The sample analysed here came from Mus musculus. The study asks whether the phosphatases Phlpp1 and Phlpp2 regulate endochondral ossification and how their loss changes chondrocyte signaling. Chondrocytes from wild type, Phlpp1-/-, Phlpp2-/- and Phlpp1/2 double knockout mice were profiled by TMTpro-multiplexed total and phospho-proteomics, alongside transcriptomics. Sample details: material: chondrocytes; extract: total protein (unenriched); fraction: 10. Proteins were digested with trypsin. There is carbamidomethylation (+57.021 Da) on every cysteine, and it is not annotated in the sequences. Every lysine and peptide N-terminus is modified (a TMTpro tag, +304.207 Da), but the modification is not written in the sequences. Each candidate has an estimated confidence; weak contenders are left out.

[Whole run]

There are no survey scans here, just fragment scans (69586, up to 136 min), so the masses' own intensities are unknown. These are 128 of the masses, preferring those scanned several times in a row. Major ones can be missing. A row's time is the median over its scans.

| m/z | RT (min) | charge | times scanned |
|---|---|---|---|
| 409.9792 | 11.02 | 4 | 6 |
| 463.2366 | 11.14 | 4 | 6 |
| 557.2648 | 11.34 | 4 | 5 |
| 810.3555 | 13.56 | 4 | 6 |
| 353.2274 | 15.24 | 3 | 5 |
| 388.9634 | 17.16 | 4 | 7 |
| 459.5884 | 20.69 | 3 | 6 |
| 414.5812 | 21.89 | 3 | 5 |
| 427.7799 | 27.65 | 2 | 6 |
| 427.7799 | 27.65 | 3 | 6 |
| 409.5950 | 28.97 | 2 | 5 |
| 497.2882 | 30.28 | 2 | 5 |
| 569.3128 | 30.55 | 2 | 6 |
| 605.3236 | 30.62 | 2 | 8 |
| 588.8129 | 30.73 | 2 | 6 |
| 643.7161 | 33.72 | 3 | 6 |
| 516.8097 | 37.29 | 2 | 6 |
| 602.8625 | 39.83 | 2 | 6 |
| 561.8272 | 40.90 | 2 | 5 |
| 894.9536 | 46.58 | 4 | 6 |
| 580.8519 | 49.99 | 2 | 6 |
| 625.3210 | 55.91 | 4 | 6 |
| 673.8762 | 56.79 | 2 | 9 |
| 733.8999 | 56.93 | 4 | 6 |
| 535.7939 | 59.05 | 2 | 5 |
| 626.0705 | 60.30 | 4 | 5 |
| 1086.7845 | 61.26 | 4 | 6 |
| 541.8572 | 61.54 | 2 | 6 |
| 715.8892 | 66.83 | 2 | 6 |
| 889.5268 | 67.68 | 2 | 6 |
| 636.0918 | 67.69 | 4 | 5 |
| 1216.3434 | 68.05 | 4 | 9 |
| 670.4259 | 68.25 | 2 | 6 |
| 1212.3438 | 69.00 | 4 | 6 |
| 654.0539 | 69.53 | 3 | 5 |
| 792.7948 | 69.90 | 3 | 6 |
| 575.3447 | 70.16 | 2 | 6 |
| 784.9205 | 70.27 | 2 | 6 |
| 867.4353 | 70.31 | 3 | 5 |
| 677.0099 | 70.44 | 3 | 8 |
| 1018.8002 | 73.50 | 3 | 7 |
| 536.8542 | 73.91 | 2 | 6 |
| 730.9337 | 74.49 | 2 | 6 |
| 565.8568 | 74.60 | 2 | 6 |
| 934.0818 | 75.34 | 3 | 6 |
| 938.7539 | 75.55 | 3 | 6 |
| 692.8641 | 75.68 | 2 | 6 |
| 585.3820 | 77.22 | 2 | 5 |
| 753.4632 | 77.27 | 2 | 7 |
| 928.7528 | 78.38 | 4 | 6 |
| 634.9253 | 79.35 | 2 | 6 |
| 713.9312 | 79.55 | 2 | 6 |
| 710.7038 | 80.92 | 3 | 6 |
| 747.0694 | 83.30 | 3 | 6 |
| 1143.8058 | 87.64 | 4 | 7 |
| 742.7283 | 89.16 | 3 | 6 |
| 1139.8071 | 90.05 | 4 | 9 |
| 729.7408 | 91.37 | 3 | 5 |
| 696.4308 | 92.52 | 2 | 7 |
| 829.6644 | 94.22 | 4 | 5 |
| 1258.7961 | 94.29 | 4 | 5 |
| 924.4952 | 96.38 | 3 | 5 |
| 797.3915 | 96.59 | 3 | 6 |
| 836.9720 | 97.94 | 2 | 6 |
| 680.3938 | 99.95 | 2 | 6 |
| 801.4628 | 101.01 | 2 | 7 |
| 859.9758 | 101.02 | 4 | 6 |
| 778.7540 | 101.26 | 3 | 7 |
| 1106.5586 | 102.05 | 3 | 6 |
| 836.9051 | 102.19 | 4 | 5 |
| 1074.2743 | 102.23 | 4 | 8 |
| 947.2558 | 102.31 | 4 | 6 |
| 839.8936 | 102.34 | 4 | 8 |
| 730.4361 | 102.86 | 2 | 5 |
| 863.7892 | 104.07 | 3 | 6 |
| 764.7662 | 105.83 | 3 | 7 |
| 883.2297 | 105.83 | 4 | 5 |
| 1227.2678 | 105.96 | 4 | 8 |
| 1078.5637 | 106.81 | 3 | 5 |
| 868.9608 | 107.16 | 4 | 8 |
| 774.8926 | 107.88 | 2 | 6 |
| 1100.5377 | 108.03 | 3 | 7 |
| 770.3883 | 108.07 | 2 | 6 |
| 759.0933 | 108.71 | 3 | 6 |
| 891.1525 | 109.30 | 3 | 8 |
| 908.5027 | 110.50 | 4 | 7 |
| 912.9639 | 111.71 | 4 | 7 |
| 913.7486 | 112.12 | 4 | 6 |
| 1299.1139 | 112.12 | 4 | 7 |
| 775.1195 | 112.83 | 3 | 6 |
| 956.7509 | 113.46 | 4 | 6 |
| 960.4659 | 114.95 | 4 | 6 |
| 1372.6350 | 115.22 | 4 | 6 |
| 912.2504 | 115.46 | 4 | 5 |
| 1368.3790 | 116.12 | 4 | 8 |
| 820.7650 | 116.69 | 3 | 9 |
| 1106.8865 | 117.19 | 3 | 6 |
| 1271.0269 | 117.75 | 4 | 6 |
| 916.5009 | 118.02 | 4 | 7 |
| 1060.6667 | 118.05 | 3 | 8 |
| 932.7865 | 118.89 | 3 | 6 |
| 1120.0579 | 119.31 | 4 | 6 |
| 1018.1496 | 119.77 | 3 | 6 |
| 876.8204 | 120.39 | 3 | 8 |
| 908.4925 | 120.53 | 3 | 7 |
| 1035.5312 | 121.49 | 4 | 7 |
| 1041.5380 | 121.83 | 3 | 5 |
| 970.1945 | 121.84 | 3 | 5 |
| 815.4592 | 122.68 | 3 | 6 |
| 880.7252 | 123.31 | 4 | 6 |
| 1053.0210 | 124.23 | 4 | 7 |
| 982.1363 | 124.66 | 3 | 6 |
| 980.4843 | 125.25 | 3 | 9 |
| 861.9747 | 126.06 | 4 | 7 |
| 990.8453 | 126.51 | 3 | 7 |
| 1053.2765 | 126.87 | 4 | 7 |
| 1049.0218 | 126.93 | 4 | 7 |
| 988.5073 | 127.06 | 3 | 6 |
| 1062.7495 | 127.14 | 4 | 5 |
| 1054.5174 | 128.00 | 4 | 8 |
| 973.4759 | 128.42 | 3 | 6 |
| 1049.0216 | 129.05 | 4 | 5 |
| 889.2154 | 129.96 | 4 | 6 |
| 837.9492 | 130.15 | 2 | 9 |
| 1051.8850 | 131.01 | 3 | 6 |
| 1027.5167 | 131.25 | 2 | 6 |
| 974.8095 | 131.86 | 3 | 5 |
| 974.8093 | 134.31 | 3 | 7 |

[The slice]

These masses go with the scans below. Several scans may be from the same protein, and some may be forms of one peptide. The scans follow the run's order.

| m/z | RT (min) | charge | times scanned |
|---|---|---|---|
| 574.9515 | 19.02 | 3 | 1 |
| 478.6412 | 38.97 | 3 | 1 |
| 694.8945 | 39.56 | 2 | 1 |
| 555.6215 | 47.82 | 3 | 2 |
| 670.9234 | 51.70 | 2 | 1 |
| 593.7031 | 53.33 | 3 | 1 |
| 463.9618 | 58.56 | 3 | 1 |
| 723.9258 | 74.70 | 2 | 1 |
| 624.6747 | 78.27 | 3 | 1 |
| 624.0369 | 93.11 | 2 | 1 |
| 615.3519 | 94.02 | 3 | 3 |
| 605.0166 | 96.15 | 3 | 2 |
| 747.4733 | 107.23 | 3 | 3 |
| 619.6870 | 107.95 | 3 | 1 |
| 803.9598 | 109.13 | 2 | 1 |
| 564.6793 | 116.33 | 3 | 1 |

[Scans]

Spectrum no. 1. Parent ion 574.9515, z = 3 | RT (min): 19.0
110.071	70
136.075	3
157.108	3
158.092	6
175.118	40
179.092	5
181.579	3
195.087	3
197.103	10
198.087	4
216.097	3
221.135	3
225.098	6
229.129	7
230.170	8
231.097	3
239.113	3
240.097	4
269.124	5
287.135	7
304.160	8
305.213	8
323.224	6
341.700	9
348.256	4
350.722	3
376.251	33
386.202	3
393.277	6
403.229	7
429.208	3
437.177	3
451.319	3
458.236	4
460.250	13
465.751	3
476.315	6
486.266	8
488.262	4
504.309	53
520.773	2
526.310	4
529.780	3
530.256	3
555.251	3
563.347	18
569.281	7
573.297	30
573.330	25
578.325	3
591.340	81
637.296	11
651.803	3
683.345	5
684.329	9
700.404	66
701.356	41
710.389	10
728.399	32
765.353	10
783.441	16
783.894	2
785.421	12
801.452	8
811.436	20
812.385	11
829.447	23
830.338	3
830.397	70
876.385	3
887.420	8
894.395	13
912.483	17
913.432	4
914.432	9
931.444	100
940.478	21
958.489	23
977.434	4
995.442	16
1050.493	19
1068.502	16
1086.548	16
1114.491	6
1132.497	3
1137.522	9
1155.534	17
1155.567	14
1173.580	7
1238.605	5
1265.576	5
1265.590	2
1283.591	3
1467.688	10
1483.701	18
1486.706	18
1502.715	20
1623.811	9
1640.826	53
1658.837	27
Top candidate: AQSHTEQSM(+15.99)VER
ID confidence: secure, 99%
Protein: NEDD4-binding protein 1 (N4bp1, Q6A037)
Labelled peaks:
175.118	y1 +R
304.160	y2 +E
403.229	y3 +V
637.296	y5 +SM(+15.99)
765.353	y6 +Q
894.395	y7 +E
995.442	y8 +T
1132.497	y9 +H
376.251	b1 +A
504.309	b2 +Q
591.340	b3 +S
728.399	b4 +H
829.447	b5 +T
958.489	b6 +E
1086.548	b7 +Q
1173.580	b8 +S
157.108	y1-H2O
158.092	y1-NH3
287.135	y2-NH3
386.202	y3-NH3
486.266	y4-CH4SO
573.297	y5-CH4SO
701.356	y6-CH4SO
830.397	y7-CH4SO
876.385	y7-H2O
931.444	y8-CH4SO
977.434	y8-H2O
1068.502	y9-CH4SO
1114.491	y9-H2O
1155.534	y10-CH4SO
1283.591	y11-CH4SO
573.330	b3-H2O
710.389	b4-H2O
811.436	b5-H2O
940.478	b6-H2O
1155.567	b8-H2O
651.803	b9-H2O++
348.256	a1
476.315	a2
563.347	a3
700.404	a4
801.452	a5
197.103	SH-CO internal
198.087	QS-H2O internal
216.097	QS internal
225.098	SH internal
231.097	TE internal
239.113	HT internal
110.071	imm H
305.213	cleaved tag

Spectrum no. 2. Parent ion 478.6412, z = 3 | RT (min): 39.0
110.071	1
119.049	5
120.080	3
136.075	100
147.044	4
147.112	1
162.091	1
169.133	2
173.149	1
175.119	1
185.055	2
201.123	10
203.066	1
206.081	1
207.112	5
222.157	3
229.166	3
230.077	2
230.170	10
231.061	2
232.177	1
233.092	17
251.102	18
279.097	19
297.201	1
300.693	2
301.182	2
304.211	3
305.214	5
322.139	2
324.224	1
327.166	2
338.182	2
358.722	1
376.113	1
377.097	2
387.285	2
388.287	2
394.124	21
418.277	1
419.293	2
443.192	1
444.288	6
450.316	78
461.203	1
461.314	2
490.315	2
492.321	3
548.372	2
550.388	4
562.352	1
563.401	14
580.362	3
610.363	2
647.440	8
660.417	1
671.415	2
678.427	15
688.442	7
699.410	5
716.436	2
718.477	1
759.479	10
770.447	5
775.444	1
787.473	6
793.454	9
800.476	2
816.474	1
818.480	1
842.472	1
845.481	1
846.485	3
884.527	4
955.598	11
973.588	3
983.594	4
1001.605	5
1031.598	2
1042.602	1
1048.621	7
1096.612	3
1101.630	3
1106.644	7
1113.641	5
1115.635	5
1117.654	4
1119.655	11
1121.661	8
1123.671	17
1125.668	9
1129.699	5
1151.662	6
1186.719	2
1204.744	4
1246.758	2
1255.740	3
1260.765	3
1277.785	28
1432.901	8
Top candidate: RPSAAPVK
ID confidence: probable, 90%
Protein: Cytoskeleton-associated protein 5 (Ckap5, A2AGT5)
Labelled peaks:
550.388	y2 +VK
647.440	y3 +P
324.224	y3++
718.477	y4 +A
461.314	b1 +R
716.436	b4 +PSA
358.722	b4++
787.473	b5 +A
884.527	b6 +P
983.594	b7 +V
699.410	b4-NH3
770.447	b5-NH3
688.442	a4
759.479	a5
955.598	a7
305.214	cleaved tag

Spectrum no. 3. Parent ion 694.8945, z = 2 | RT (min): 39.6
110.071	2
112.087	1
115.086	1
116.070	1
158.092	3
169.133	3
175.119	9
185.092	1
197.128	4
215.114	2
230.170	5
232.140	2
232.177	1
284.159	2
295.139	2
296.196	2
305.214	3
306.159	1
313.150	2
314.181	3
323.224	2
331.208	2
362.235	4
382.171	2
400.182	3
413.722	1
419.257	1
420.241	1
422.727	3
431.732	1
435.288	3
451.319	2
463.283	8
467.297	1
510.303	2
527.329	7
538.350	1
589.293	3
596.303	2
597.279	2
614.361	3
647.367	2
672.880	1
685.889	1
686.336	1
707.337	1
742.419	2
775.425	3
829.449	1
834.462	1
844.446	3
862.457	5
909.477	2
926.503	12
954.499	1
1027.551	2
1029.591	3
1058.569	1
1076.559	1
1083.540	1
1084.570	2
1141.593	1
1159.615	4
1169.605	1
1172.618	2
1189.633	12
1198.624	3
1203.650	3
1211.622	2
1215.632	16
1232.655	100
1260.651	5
Top candidate: GTPSQSPVVGR
ID confidence: secure, 99%
Protein: Arf-GAP domain and FG repeat-containing protein 1 (Agfg1, Q8K2K6)
Labelled peaks:
175.119	y1 +R
232.140	y2 +G
331.208	y3 +V
527.329	y5 +PV
614.361	y6 +S
742.419	y7 +Q
829.449	y8 +S
926.503	y9 +P
1027.551	y10 +T
362.235	b1 +G
463.283	b2 +T
647.367	b4 +PS
775.425	b5 +Q
862.457	b6 +S
1058.569	b8 +PV
158.092	y1-NH3
215.114	y2-NH3
314.181	y3-NH3
510.303	y5-NH3
909.477	y9-NH3
844.446	b6-H2O
435.288	a2
834.462	a6
685.889	parent-H2O++
284.159	SPV internal
295.139	PSQ-H2O internal
296.196	PVV internal
313.150	PSQ internal
400.182	PSQS internal
596.303	PSQSPV internal
112.087	imm R-NH3
305.214	cleaved tag

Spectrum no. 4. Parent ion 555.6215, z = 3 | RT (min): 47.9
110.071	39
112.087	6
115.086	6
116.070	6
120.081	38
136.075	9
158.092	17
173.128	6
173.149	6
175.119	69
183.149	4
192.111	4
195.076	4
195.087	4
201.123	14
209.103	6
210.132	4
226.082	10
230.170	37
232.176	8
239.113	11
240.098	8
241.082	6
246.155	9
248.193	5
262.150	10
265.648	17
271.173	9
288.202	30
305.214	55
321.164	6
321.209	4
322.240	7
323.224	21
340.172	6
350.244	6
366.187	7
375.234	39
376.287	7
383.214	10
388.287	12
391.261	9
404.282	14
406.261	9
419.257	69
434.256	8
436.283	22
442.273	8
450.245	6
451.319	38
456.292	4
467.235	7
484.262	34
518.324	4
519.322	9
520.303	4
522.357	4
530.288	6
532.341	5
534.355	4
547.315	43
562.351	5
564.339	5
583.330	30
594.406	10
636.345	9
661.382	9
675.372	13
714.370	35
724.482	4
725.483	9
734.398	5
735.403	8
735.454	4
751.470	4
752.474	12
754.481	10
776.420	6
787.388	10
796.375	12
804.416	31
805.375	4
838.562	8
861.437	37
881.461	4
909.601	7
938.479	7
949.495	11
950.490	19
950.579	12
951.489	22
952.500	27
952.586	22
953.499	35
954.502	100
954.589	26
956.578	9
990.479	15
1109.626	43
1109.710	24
Top candidate: NQQEFMVTHAR
ID confidence: secure, 99%
Protein: Plasminogen receptor (KT) (Plgrkt, Q9D3P8)
Labelled peaks:
175.119	y1 +R
246.155	y2 +A
383.214	y3 +H
192.111	y3++
484.262	y4 +T
583.330	y5 +V
714.370	y6 +M
861.437	y7 +F
990.479	y8 +E
419.257	b1 +N
547.315	b2 +Q
675.372	b3 +Q
804.416	b4 +E
951.489	b5 +F
158.092	y1-NH3
366.187	y3-NH3
467.235	y4-NH3
530.288	b2-NH3
787.388	b4-NH3
391.261	a1
519.322	a2
776.420	a4
110.071	imm H
112.087	imm R-NH3
120.081	imm F
305.214	cleaved tag

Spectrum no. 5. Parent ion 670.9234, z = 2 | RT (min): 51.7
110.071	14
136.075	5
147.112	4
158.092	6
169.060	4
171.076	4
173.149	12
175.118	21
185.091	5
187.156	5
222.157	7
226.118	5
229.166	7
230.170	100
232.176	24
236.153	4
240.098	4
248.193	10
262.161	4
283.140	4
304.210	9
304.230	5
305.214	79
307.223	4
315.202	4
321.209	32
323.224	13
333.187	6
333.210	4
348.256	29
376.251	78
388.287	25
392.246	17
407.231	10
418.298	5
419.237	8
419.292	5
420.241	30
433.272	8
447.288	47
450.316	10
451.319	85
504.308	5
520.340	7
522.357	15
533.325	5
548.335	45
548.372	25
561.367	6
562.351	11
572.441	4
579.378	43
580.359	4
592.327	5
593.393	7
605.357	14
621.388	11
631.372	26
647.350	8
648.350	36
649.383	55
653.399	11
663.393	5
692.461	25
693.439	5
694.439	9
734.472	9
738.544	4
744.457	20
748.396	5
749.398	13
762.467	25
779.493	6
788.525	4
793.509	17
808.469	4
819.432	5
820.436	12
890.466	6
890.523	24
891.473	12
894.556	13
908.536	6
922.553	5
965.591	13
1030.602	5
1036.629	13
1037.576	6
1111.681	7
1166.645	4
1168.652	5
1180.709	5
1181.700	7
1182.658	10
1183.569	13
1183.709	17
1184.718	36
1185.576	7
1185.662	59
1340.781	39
Top candidate: AATTIQK
ID confidence: secure, 99%
Protein: Unconventional myosin-Va (Myo5a, Q99104)
Labelled peaks:
451.319	y1 +K
579.378	y2 +Q
692.461	y3 +I
793.509	y4 +T
894.556	y5 +T
965.591	y6 +A
376.251	b1 +A
447.288	b2 +A
548.335	b3 +T
649.383	b4 +T
762.467	b5 +I
890.523	b6 +Q
561.367	y2-H2O
562.351	y2-NH3
631.372	b4-H2O
744.457	b5-H2O
348.256	a1
419.292	a2
520.340	a3
621.388	a4
734.472	a5
305.214	cleaved tag
Apparently also in the isolation window: DIDTAAK, 2+, precursor 671.40. Ions: y2 522.357, b2 533.325, y3 593.393, b3 648.350, y4 694.439, b4 749.398, b5 820.436, b6 891.473, y6 922.553

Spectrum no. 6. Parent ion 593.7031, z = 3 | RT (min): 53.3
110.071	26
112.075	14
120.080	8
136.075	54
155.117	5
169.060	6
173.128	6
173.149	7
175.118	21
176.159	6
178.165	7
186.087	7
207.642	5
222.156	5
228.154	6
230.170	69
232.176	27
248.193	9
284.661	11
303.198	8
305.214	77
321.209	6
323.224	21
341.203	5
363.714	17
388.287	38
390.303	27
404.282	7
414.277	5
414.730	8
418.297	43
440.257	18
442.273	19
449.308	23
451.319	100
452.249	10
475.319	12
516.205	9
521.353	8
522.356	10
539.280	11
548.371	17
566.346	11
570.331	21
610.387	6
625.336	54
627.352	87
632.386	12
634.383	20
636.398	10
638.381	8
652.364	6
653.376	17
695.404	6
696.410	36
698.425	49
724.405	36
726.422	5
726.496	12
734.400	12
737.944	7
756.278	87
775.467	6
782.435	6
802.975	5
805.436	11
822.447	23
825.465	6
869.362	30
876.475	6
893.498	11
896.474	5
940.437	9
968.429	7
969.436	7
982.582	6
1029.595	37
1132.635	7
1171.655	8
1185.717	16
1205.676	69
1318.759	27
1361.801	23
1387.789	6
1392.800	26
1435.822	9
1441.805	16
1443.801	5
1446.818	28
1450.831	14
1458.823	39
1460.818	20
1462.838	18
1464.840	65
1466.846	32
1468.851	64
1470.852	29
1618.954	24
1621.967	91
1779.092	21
Top candidate: IGYGSNKK
ID confidence: probable, 90%
Protein: Large ribosomal subunit protein eL32 (Rpl32, P62911)
Labelled peaks:
451.319	y1 +K
1361.801	y7
418.297	b1 +I
475.319	b2 +G
638.381	b3 +Y
695.404	b4 +G
782.435	b5 +S
896.474	b6 +N
390.303	a1
610.387	a3
1779.092	parent
136.075	imm Y
305.214	cleaved tag

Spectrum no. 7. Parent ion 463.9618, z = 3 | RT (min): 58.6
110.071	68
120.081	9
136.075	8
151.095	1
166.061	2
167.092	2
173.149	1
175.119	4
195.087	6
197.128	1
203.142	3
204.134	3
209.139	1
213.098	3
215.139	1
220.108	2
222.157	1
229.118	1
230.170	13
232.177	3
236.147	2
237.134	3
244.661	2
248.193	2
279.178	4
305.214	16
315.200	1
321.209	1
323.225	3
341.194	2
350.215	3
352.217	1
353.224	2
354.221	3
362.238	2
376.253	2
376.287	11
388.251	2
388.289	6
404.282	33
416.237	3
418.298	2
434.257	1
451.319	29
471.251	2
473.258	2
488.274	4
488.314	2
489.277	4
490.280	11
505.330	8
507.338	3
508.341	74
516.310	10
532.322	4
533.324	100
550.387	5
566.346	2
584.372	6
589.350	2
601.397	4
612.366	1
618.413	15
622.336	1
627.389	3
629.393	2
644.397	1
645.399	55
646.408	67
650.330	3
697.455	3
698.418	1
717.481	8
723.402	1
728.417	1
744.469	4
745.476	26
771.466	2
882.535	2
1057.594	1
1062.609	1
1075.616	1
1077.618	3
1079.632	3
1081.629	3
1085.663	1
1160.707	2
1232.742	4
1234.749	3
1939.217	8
Top candidate: VELVHGK
ID confidence: secure, 99%
Protein: Cytoskeleton-associated protein 5 (Ckap5, A2AGT5)
Labelled peaks:
451.319	y1 +K
508.341	y2 +G
645.399	y3 +H
744.469	y4 +V
404.282	b1 +V
533.324	b2 +E
646.408	b3 +L
745.476	b4 +V
882.535	b5 +H
627.389	y3-H2O
376.287	a1
505.330	a2
618.413	a3
717.481	a4
167.092	HG-CO internal
195.087	HG internal
209.139	VH-CO internal
237.134	VH internal
110.071	imm H
305.214	cleaved tag

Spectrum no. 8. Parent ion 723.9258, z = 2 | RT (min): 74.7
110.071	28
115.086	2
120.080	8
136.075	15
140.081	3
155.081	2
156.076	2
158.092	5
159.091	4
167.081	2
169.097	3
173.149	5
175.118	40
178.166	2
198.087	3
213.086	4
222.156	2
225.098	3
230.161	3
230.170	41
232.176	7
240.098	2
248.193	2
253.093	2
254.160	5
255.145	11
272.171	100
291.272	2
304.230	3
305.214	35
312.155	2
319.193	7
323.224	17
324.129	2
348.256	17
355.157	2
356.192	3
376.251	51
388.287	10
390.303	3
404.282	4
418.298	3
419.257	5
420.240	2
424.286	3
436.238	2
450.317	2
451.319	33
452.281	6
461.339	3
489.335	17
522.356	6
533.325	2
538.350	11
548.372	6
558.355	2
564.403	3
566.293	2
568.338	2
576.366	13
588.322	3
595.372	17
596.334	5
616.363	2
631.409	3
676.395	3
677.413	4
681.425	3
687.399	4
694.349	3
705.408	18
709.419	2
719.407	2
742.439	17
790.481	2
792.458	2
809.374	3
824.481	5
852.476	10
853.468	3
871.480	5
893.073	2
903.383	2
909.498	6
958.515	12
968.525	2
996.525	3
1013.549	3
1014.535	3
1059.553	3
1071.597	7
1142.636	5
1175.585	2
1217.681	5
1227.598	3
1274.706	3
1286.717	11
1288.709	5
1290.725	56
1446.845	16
Top candidate: ALSEFGSK
ID confidence: secure, 99%
Protein: Cytoskeleton-associated protein 5 (Ckap5, A2AGT5)
Labelled peaks:
451.319	y1 +K
538.350	y2 +S
595.372	y3 +G
742.439	y4 +F
871.480	y5 +E
958.515	y6 +S
1071.597	y7 +L
376.251	b1 +A
489.335	b2 +L
576.366	b3 +S
705.408	b4 +E
852.476	b5 +F
909.498	b6 +G
996.525	b7 +S
853.468	y5-H2O
558.355	b3-H2O
687.399	b4-H2O
348.256	a1
461.339	a2
548.372	a3
677.413	a4
824.481	a5
1446.845	parent
120.080	imm F
305.214	cleaved tag

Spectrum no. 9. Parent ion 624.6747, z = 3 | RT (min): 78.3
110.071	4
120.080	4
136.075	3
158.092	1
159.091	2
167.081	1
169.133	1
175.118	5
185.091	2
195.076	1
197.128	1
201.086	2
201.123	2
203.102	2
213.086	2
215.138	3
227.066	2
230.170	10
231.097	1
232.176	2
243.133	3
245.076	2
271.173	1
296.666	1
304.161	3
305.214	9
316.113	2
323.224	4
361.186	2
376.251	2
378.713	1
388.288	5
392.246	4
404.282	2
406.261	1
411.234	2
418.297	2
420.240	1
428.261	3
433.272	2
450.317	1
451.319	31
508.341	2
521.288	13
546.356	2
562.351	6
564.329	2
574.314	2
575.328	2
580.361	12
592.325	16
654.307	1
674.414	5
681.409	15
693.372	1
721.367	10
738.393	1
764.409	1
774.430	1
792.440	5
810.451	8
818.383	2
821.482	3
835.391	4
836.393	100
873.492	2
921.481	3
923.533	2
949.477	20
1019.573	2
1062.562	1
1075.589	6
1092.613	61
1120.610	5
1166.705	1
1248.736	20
Top candidate: SEAEDILETEK
ID confidence: secure, 99%
Protein: Plasminogen receptor (KT) (Plgrkt, Q9D3P8)
Labelled peaks:
451.319	y1 +K
580.361	y2 +E
681.409	y3 +T
810.451	y4 +E
923.533	y5 +L
392.246	b1 +S
521.288	b2 +E
592.325	b3 +A
721.367	b4 +E
836.393	b5 +D
949.477	b6 +I
1062.562	b7 +L
562.351	y2-H2O
792.440	y4-H2O
574.314	b3-H2O
818.383	b5-H2O
564.329	a3
693.372	a4
921.481	a6
201.086	EA internal
203.102	ET-CO internal
213.086	ET-H2O internal
215.138	LE-CO internal
227.066	ED-H2O internal
231.097	ET internal
243.133	LE internal
245.076	ED internal
316.113	AED internal
305.214	cleaved tag

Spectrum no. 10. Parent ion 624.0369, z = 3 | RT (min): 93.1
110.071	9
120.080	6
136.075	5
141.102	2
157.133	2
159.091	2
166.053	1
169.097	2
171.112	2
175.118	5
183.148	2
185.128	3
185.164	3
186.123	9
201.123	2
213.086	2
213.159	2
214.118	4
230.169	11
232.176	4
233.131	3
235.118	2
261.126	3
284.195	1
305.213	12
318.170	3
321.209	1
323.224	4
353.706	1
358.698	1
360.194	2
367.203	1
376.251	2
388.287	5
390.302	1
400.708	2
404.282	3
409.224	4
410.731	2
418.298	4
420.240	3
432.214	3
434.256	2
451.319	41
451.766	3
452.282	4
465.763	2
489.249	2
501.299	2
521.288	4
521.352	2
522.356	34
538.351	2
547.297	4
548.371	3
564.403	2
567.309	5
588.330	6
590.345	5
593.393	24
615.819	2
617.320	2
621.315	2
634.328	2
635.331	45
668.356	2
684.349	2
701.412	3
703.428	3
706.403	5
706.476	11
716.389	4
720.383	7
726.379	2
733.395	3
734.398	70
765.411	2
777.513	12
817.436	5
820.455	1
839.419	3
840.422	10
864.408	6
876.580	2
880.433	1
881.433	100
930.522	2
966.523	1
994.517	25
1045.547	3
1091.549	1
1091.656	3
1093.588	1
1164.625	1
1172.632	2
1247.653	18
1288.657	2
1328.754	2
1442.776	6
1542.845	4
Top candidate: DTNVM(+15.99)LVALAAK
ID confidence: secure, 99%
Protein: Cytoskeleton-associated protein 5 (Ckap5, A2AGT5)
Labelled peaks:
451.319	y1 +K
522.356	y2 +A
593.393	y3 +A
706.476	y4 +L
777.513	y5 +A
876.580	y6 +V
420.240	b1 +D
521.288	b2 +T
635.331	b3 +N
734.398	b4 +V
881.433	b5 +M(+15.99)
994.517	b6 +L
1093.588	b7 +V
1164.625	b8 +A
617.320	b3-H2O
716.389	b4-H2O
817.436	b5-CH4SO
864.408	b5-NH3
930.522	b6-CH4SO
706.403	a4
966.523	a6
157.133	AL-CO internal
171.112	VA internal
185.128	AL internal
185.164	LV-CO internal
186.123	NV-CO internal
213.159	LV internal
214.118	NV internal
233.131	M(+15.99)L-CO internal
261.126	M(+15.99)L internal
284.195	LVA internal
360.194	VM(+15.99)L internal
305.213	cleaved tag

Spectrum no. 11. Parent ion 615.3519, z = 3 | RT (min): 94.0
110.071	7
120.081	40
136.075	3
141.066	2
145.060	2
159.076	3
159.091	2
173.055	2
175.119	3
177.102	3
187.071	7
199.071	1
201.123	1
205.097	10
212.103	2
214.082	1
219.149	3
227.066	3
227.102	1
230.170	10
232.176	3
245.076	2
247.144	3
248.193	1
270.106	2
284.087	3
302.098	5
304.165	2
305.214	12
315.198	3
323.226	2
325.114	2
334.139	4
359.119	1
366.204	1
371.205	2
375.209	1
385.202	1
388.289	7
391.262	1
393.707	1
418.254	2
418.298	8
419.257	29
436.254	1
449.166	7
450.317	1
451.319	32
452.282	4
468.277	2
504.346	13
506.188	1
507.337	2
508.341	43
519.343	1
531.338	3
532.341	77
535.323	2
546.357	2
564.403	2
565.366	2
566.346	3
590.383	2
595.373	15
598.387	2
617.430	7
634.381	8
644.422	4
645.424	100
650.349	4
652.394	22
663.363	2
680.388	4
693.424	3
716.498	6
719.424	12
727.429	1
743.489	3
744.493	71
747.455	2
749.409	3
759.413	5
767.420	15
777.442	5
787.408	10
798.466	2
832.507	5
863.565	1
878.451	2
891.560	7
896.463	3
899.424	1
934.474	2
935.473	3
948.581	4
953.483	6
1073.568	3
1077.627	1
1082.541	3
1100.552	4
Top candidate: NILVFGEDGSGK
ID confidence: secure, 99%
Protein: Cytoplasmic dynein 1 light intermediate chain 2 (Dync1li2, Q6PDL0)
Labelled peaks:
451.319	y1 +K
508.341	y2 +G
595.373	y3 +S
652.394	y4 +G
767.420	y5 +D
896.463	y6 +E
953.483	y7 +G
1100.552	y8 +F
419.257	b1 +N
532.341	b2 +I
645.424	b3 +L
744.493	b4 +V
891.560	b5 +F
948.581	b6 +G
1077.627	b7 +E
634.381	y4-H2O
749.409	y5-H2O
375.209	y5-H2O++
878.451	y6-H2O
935.473	y7-H2O
1082.541	y8-H2O
391.262	a1
504.346	a2
617.430	a3
716.498	a4
863.565	a5
145.060	GS internal
159.076	GE-CO internal
173.055	DG internal
177.102	FG-CO internal
187.071	GE internal
205.097	FG internal
219.149	VF-CO internal
227.066	ED-H2O internal
245.076	ED internal
247.144	VF internal
284.087	GED-H2O internal
302.098	GED internal
304.165	VFG internal
334.139	FGE internal
359.119	GEDG internal
449.166	FGED internal
120.081	imm F
305.214	cleaved tag

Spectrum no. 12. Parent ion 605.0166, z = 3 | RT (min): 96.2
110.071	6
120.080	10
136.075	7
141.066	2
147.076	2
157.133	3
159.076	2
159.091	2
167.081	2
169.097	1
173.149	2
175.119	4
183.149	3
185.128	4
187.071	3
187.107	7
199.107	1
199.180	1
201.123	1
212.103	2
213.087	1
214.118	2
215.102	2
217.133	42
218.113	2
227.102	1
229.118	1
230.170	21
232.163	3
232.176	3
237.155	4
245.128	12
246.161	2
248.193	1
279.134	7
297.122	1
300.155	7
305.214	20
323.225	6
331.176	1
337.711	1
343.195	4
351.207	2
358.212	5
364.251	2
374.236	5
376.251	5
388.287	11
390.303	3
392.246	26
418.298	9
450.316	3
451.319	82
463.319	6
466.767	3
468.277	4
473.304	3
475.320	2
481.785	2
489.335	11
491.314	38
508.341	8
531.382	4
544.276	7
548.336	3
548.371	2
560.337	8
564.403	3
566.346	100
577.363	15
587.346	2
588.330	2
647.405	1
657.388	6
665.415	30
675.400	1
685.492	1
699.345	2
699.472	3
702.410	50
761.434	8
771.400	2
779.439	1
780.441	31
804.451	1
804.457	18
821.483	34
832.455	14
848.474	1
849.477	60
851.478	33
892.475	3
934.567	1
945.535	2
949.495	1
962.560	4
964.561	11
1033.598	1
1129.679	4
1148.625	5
Top candidate: SVNPFLADVDK
ID confidence: secure, 99%
Protein: Cytoskeleton-associated protein 5 (Ckap5, A2AGT5)
Labelled peaks:
451.319	y1 +K
566.346	y2 +D
665.415	y3 +V
780.441	y4 +D
851.478	y5 +A
964.561	y6 +L
392.246	b1 +S
491.314	b2 +V
702.410	b4 +NP
849.477	b5 +F
962.560	b6 +L
1033.598	b7 +A
1148.625	b8 +D
548.336	y2-H2O
647.405	y3-H2O
473.304	b2-H2O
587.346	b3-H2O
588.330	b3-NH3
832.455	b5-NH3
945.535	b6-NH3
364.251	a1
463.319	a2
577.363	a3
821.483	a5
934.567	a6
157.133	LA-CO internal
159.076	AD-CO internal
185.128	LA internal
187.071	AD internal
187.107	DV-CO internal
212.103	NP internal
214.118	VN internal
215.102	DV internal
217.133	PF-CO internal
245.128	PF internal
300.155	LAD internal
358.212	PFL internal
544.276	PFLAD internal
120.080	imm F
305.214	cleaved tag

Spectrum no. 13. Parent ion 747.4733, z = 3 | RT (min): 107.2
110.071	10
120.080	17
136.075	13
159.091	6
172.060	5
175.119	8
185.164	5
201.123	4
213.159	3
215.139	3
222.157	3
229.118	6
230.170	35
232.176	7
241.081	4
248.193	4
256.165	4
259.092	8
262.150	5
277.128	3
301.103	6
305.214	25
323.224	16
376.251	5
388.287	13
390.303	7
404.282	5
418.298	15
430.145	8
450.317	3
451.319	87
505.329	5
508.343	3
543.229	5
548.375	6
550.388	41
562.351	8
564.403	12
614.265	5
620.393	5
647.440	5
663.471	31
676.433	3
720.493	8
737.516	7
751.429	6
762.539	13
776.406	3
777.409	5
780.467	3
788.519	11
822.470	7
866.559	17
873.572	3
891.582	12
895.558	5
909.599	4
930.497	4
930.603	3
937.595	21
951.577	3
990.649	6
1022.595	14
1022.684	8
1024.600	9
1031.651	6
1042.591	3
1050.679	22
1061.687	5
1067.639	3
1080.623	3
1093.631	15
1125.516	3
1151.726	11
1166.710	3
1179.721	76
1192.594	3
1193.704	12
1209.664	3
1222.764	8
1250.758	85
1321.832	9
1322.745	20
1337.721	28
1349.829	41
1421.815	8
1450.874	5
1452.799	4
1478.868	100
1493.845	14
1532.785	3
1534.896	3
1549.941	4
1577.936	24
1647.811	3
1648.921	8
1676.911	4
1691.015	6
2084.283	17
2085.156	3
Top candidate: KEALEAVEVLVK
ID confidence: secure, 99%
Protein: Cytoskeleton-associated protein 5 (Ckap5, A2AGT5)
Labelled peaks:
451.319	y1 +K
550.388	y2 +V
663.471	y3 +L
762.539	y4 +V
891.582	y5 +E
990.649	y6 +V
1061.687	y7 +A
737.516	b1 +K
866.559	b2 +E
937.595	b3 +A
1050.679	b4 +L
1179.721	b5 +E
1250.758	b6 +A
1349.829	b7 +V
1478.868	b8 +E
1577.936	b9 +V
1691.015	b10 +L
873.572	y5-H2O
780.467	b9-H2O++
909.599	a3
1022.684	a4
1151.726	a5
1222.764	a6
1321.832	a7
1450.874	a8
1549.941	a9
185.164	VL-CO internal
201.123	VE-CO internal
213.159	VL internal
229.118	VE internal
305.214	cleaved tag

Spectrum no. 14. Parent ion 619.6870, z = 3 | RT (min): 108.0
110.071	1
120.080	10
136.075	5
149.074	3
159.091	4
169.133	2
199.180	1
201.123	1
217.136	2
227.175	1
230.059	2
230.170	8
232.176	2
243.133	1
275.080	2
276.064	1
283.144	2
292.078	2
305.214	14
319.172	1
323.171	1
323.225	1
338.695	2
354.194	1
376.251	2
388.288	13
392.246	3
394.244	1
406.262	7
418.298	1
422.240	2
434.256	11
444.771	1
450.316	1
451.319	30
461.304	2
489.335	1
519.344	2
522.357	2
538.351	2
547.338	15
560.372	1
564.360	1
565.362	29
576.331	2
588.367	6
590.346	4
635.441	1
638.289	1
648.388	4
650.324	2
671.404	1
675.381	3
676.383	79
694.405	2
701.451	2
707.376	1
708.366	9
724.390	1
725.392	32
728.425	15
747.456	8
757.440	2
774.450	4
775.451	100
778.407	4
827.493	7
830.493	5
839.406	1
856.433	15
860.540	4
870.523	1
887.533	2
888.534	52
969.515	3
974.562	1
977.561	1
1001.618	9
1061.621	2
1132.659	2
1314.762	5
Top candidate: ELEVLLMCNK
ID confidence: secure, 99%
Protein: Large ribosomal subunit protein eL32 (Rpl32, P62911)
Labelled peaks:
451.319	y1 +K
565.362	y2 +N
725.392	y3 +C
856.433	y4 +M
969.515	y5 +L
434.256	b1 +E
547.338	b2 +L
676.383	b3 +E
775.451	b4 +V
888.534	b5 +L
1001.618	b6 +L
1132.659	b7 +M
708.366	y3-NH3
839.406	y4-NH3
757.440	b4-H2O
870.523	b5-H2O
406.262	a1
519.344	a2
648.388	a3
747.456	a4
860.540	a5
199.180	LL-CO internal
227.175	LL internal
243.133	LE internal
275.080	CN internal
292.078	MC internal
305.214	cleaved tag

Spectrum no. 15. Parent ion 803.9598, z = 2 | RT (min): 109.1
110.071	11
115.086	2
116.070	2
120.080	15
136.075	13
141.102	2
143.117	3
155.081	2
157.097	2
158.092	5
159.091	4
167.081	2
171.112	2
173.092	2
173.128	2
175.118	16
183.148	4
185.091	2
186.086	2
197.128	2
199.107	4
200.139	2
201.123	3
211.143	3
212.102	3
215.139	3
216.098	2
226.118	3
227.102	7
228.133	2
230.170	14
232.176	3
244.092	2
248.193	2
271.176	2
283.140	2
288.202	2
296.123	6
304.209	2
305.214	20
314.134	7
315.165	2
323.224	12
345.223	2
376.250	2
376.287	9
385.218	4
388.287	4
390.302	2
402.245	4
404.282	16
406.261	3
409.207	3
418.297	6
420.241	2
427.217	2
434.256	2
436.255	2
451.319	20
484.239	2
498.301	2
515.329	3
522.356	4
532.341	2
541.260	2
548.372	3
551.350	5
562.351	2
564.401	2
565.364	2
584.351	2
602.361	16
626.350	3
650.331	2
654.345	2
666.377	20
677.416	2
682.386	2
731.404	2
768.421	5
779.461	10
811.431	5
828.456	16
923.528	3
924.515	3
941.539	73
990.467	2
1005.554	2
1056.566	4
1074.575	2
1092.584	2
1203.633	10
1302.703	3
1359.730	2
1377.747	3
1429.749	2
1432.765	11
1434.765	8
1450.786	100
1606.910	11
Top candidate: VFDLPESLGGIR
ID confidence: secure, 99%
Protein: Kelch-like protein 9 (Klhl9, Q6ZPT1) (or a close relative)
Labelled peaks:
175.118	y1 +R
288.202	y2 +I
345.223	y3 +G
402.245	y4 +G
515.329	y5 +L
602.361	y6 +S
731.404	y7 +E
828.456	y8 +P
941.539	y9 +L
1056.566	y10 +D
1203.633	y11 +F
404.282	b1 +V
551.350	b2 +F
666.377	b3 +D
779.461	b4 +L
1005.554	b6 +PE
1092.584	b7 +S
158.092	y1-NH3
271.176	y2-NH3
385.218	y4-NH3
498.301	y5-NH3
584.351	y6-H2O
811.431	y8-NH3
923.528	y9-H2O
924.515	y9-NH3
1074.575	b7-H2O
376.287	a1
1606.910	parent
143.117	LG-CO internal
171.112	LG internal
173.128	SL-CO internal
183.148	LP-CO internal
199.107	PE-CO internal
201.123	SL internal
211.143	LP internal
227.102	PE internal
228.133	LGG internal
296.123	PES-H2O internal
314.134	PES internal
315.165	SLGG internal
427.217	LPES internal
484.239	PESLG internal
541.260	PESLGG internal
120.080	imm F
305.214	cleaved tag

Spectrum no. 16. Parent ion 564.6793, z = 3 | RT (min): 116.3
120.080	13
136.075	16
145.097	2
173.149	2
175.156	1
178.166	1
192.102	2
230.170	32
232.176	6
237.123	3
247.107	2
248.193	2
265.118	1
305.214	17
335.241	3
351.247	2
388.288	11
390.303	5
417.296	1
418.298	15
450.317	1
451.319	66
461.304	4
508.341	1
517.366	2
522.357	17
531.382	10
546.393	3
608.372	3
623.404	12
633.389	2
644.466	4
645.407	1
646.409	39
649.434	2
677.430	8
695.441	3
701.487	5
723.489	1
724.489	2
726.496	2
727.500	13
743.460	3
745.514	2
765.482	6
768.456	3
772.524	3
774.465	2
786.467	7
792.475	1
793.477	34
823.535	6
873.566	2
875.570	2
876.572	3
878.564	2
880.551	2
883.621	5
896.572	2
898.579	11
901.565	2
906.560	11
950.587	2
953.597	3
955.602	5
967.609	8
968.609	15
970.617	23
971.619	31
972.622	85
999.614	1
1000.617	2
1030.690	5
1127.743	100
Top candidate: IIDFIYTAK
ID confidence: secure, 99%
Protein: Kelch-like protein 9 (Klhl9, Q6ZPT1) (or a close relative)
Labelled peaks:
451.319	y1 +K
522.357	y2 +A
623.404	y3 +T
786.467	y4 +Y
418.298	b1 +I
531.382	b2 +I
646.409	b3 +D
793.477	b4 +F
906.560	b5 +I
768.456	y4-H2O
390.303	a1
765.482	a4
878.564	a5
120.080	imm F
136.075	imm Y
305.214	cleaved tag

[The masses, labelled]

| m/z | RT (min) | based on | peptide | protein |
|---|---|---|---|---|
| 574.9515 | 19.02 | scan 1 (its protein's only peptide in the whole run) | AQSHTEQSM(+15.99)VER | N4bp1 (rests on one peptide) |
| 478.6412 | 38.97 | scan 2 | RPSAAPVK | Ckap5 |
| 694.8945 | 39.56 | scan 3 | GTPSQSPVVGR | Agfg1 |
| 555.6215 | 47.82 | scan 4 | NQQEFMVTHAR | Plgrkt |
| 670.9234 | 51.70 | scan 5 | AATTIQK | Myo5a |
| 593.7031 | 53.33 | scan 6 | IGYGSNKK | Rpl32 |
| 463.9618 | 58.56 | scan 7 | VELVHGK | Ckap5 |
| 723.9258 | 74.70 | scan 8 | ALSEFGSK | Ckap5 |
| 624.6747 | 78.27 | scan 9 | SEAEDILETEK | Plgrkt |
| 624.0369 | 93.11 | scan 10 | DTNVM(+15.99)LVALAAK | Ckap5 |
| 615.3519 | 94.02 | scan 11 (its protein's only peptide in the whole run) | NILVFGEDGSGK | Dync1li2 (rests on one peptide) |
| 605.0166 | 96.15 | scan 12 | SVNPFLADVDK | Ckap5 |
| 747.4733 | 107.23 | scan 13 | KEALEAVEVLVK | Ckap5 |
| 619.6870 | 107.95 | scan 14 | ELEVLLMCNK | Rpl32 |
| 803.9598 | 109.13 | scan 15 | VFDLPESLGGIR | Klhl9 (or a close relative) |
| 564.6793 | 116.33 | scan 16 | IIDFIYTAK | Klhl9 (or a close relative) |

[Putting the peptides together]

- Scans 2, 7, 8, 10, 12 and 13: 6 peptides of Cytoskeleton-associated protein 5 (Ckap5, A2AGT5). These scans cover residues 151-158, 297-308, 331-342, 474-484, 497-503 and 1426-1433 of its 2032 residues.
- Scans 4 and 9: 2 peptides of Plasminogen receptor (KT) (Plgrkt, Q9D3P8). These scans cover residues 15-25 and 108-118 of its 147 residues.
- Scans 6 and 14: 2 peptides of Large ribosomal subunit protein eL32 (Rpl32, P62911). These scans cover residues 58-65 and 84-93 of its 135 residues.
- Scans 15 and 16: 2 peptides of Kelch-like protein 9 (Klhl9, Q6ZPT1). These scans cover residues 106-114 and 577-588 of its 617 residues. Each could also come from a close relative.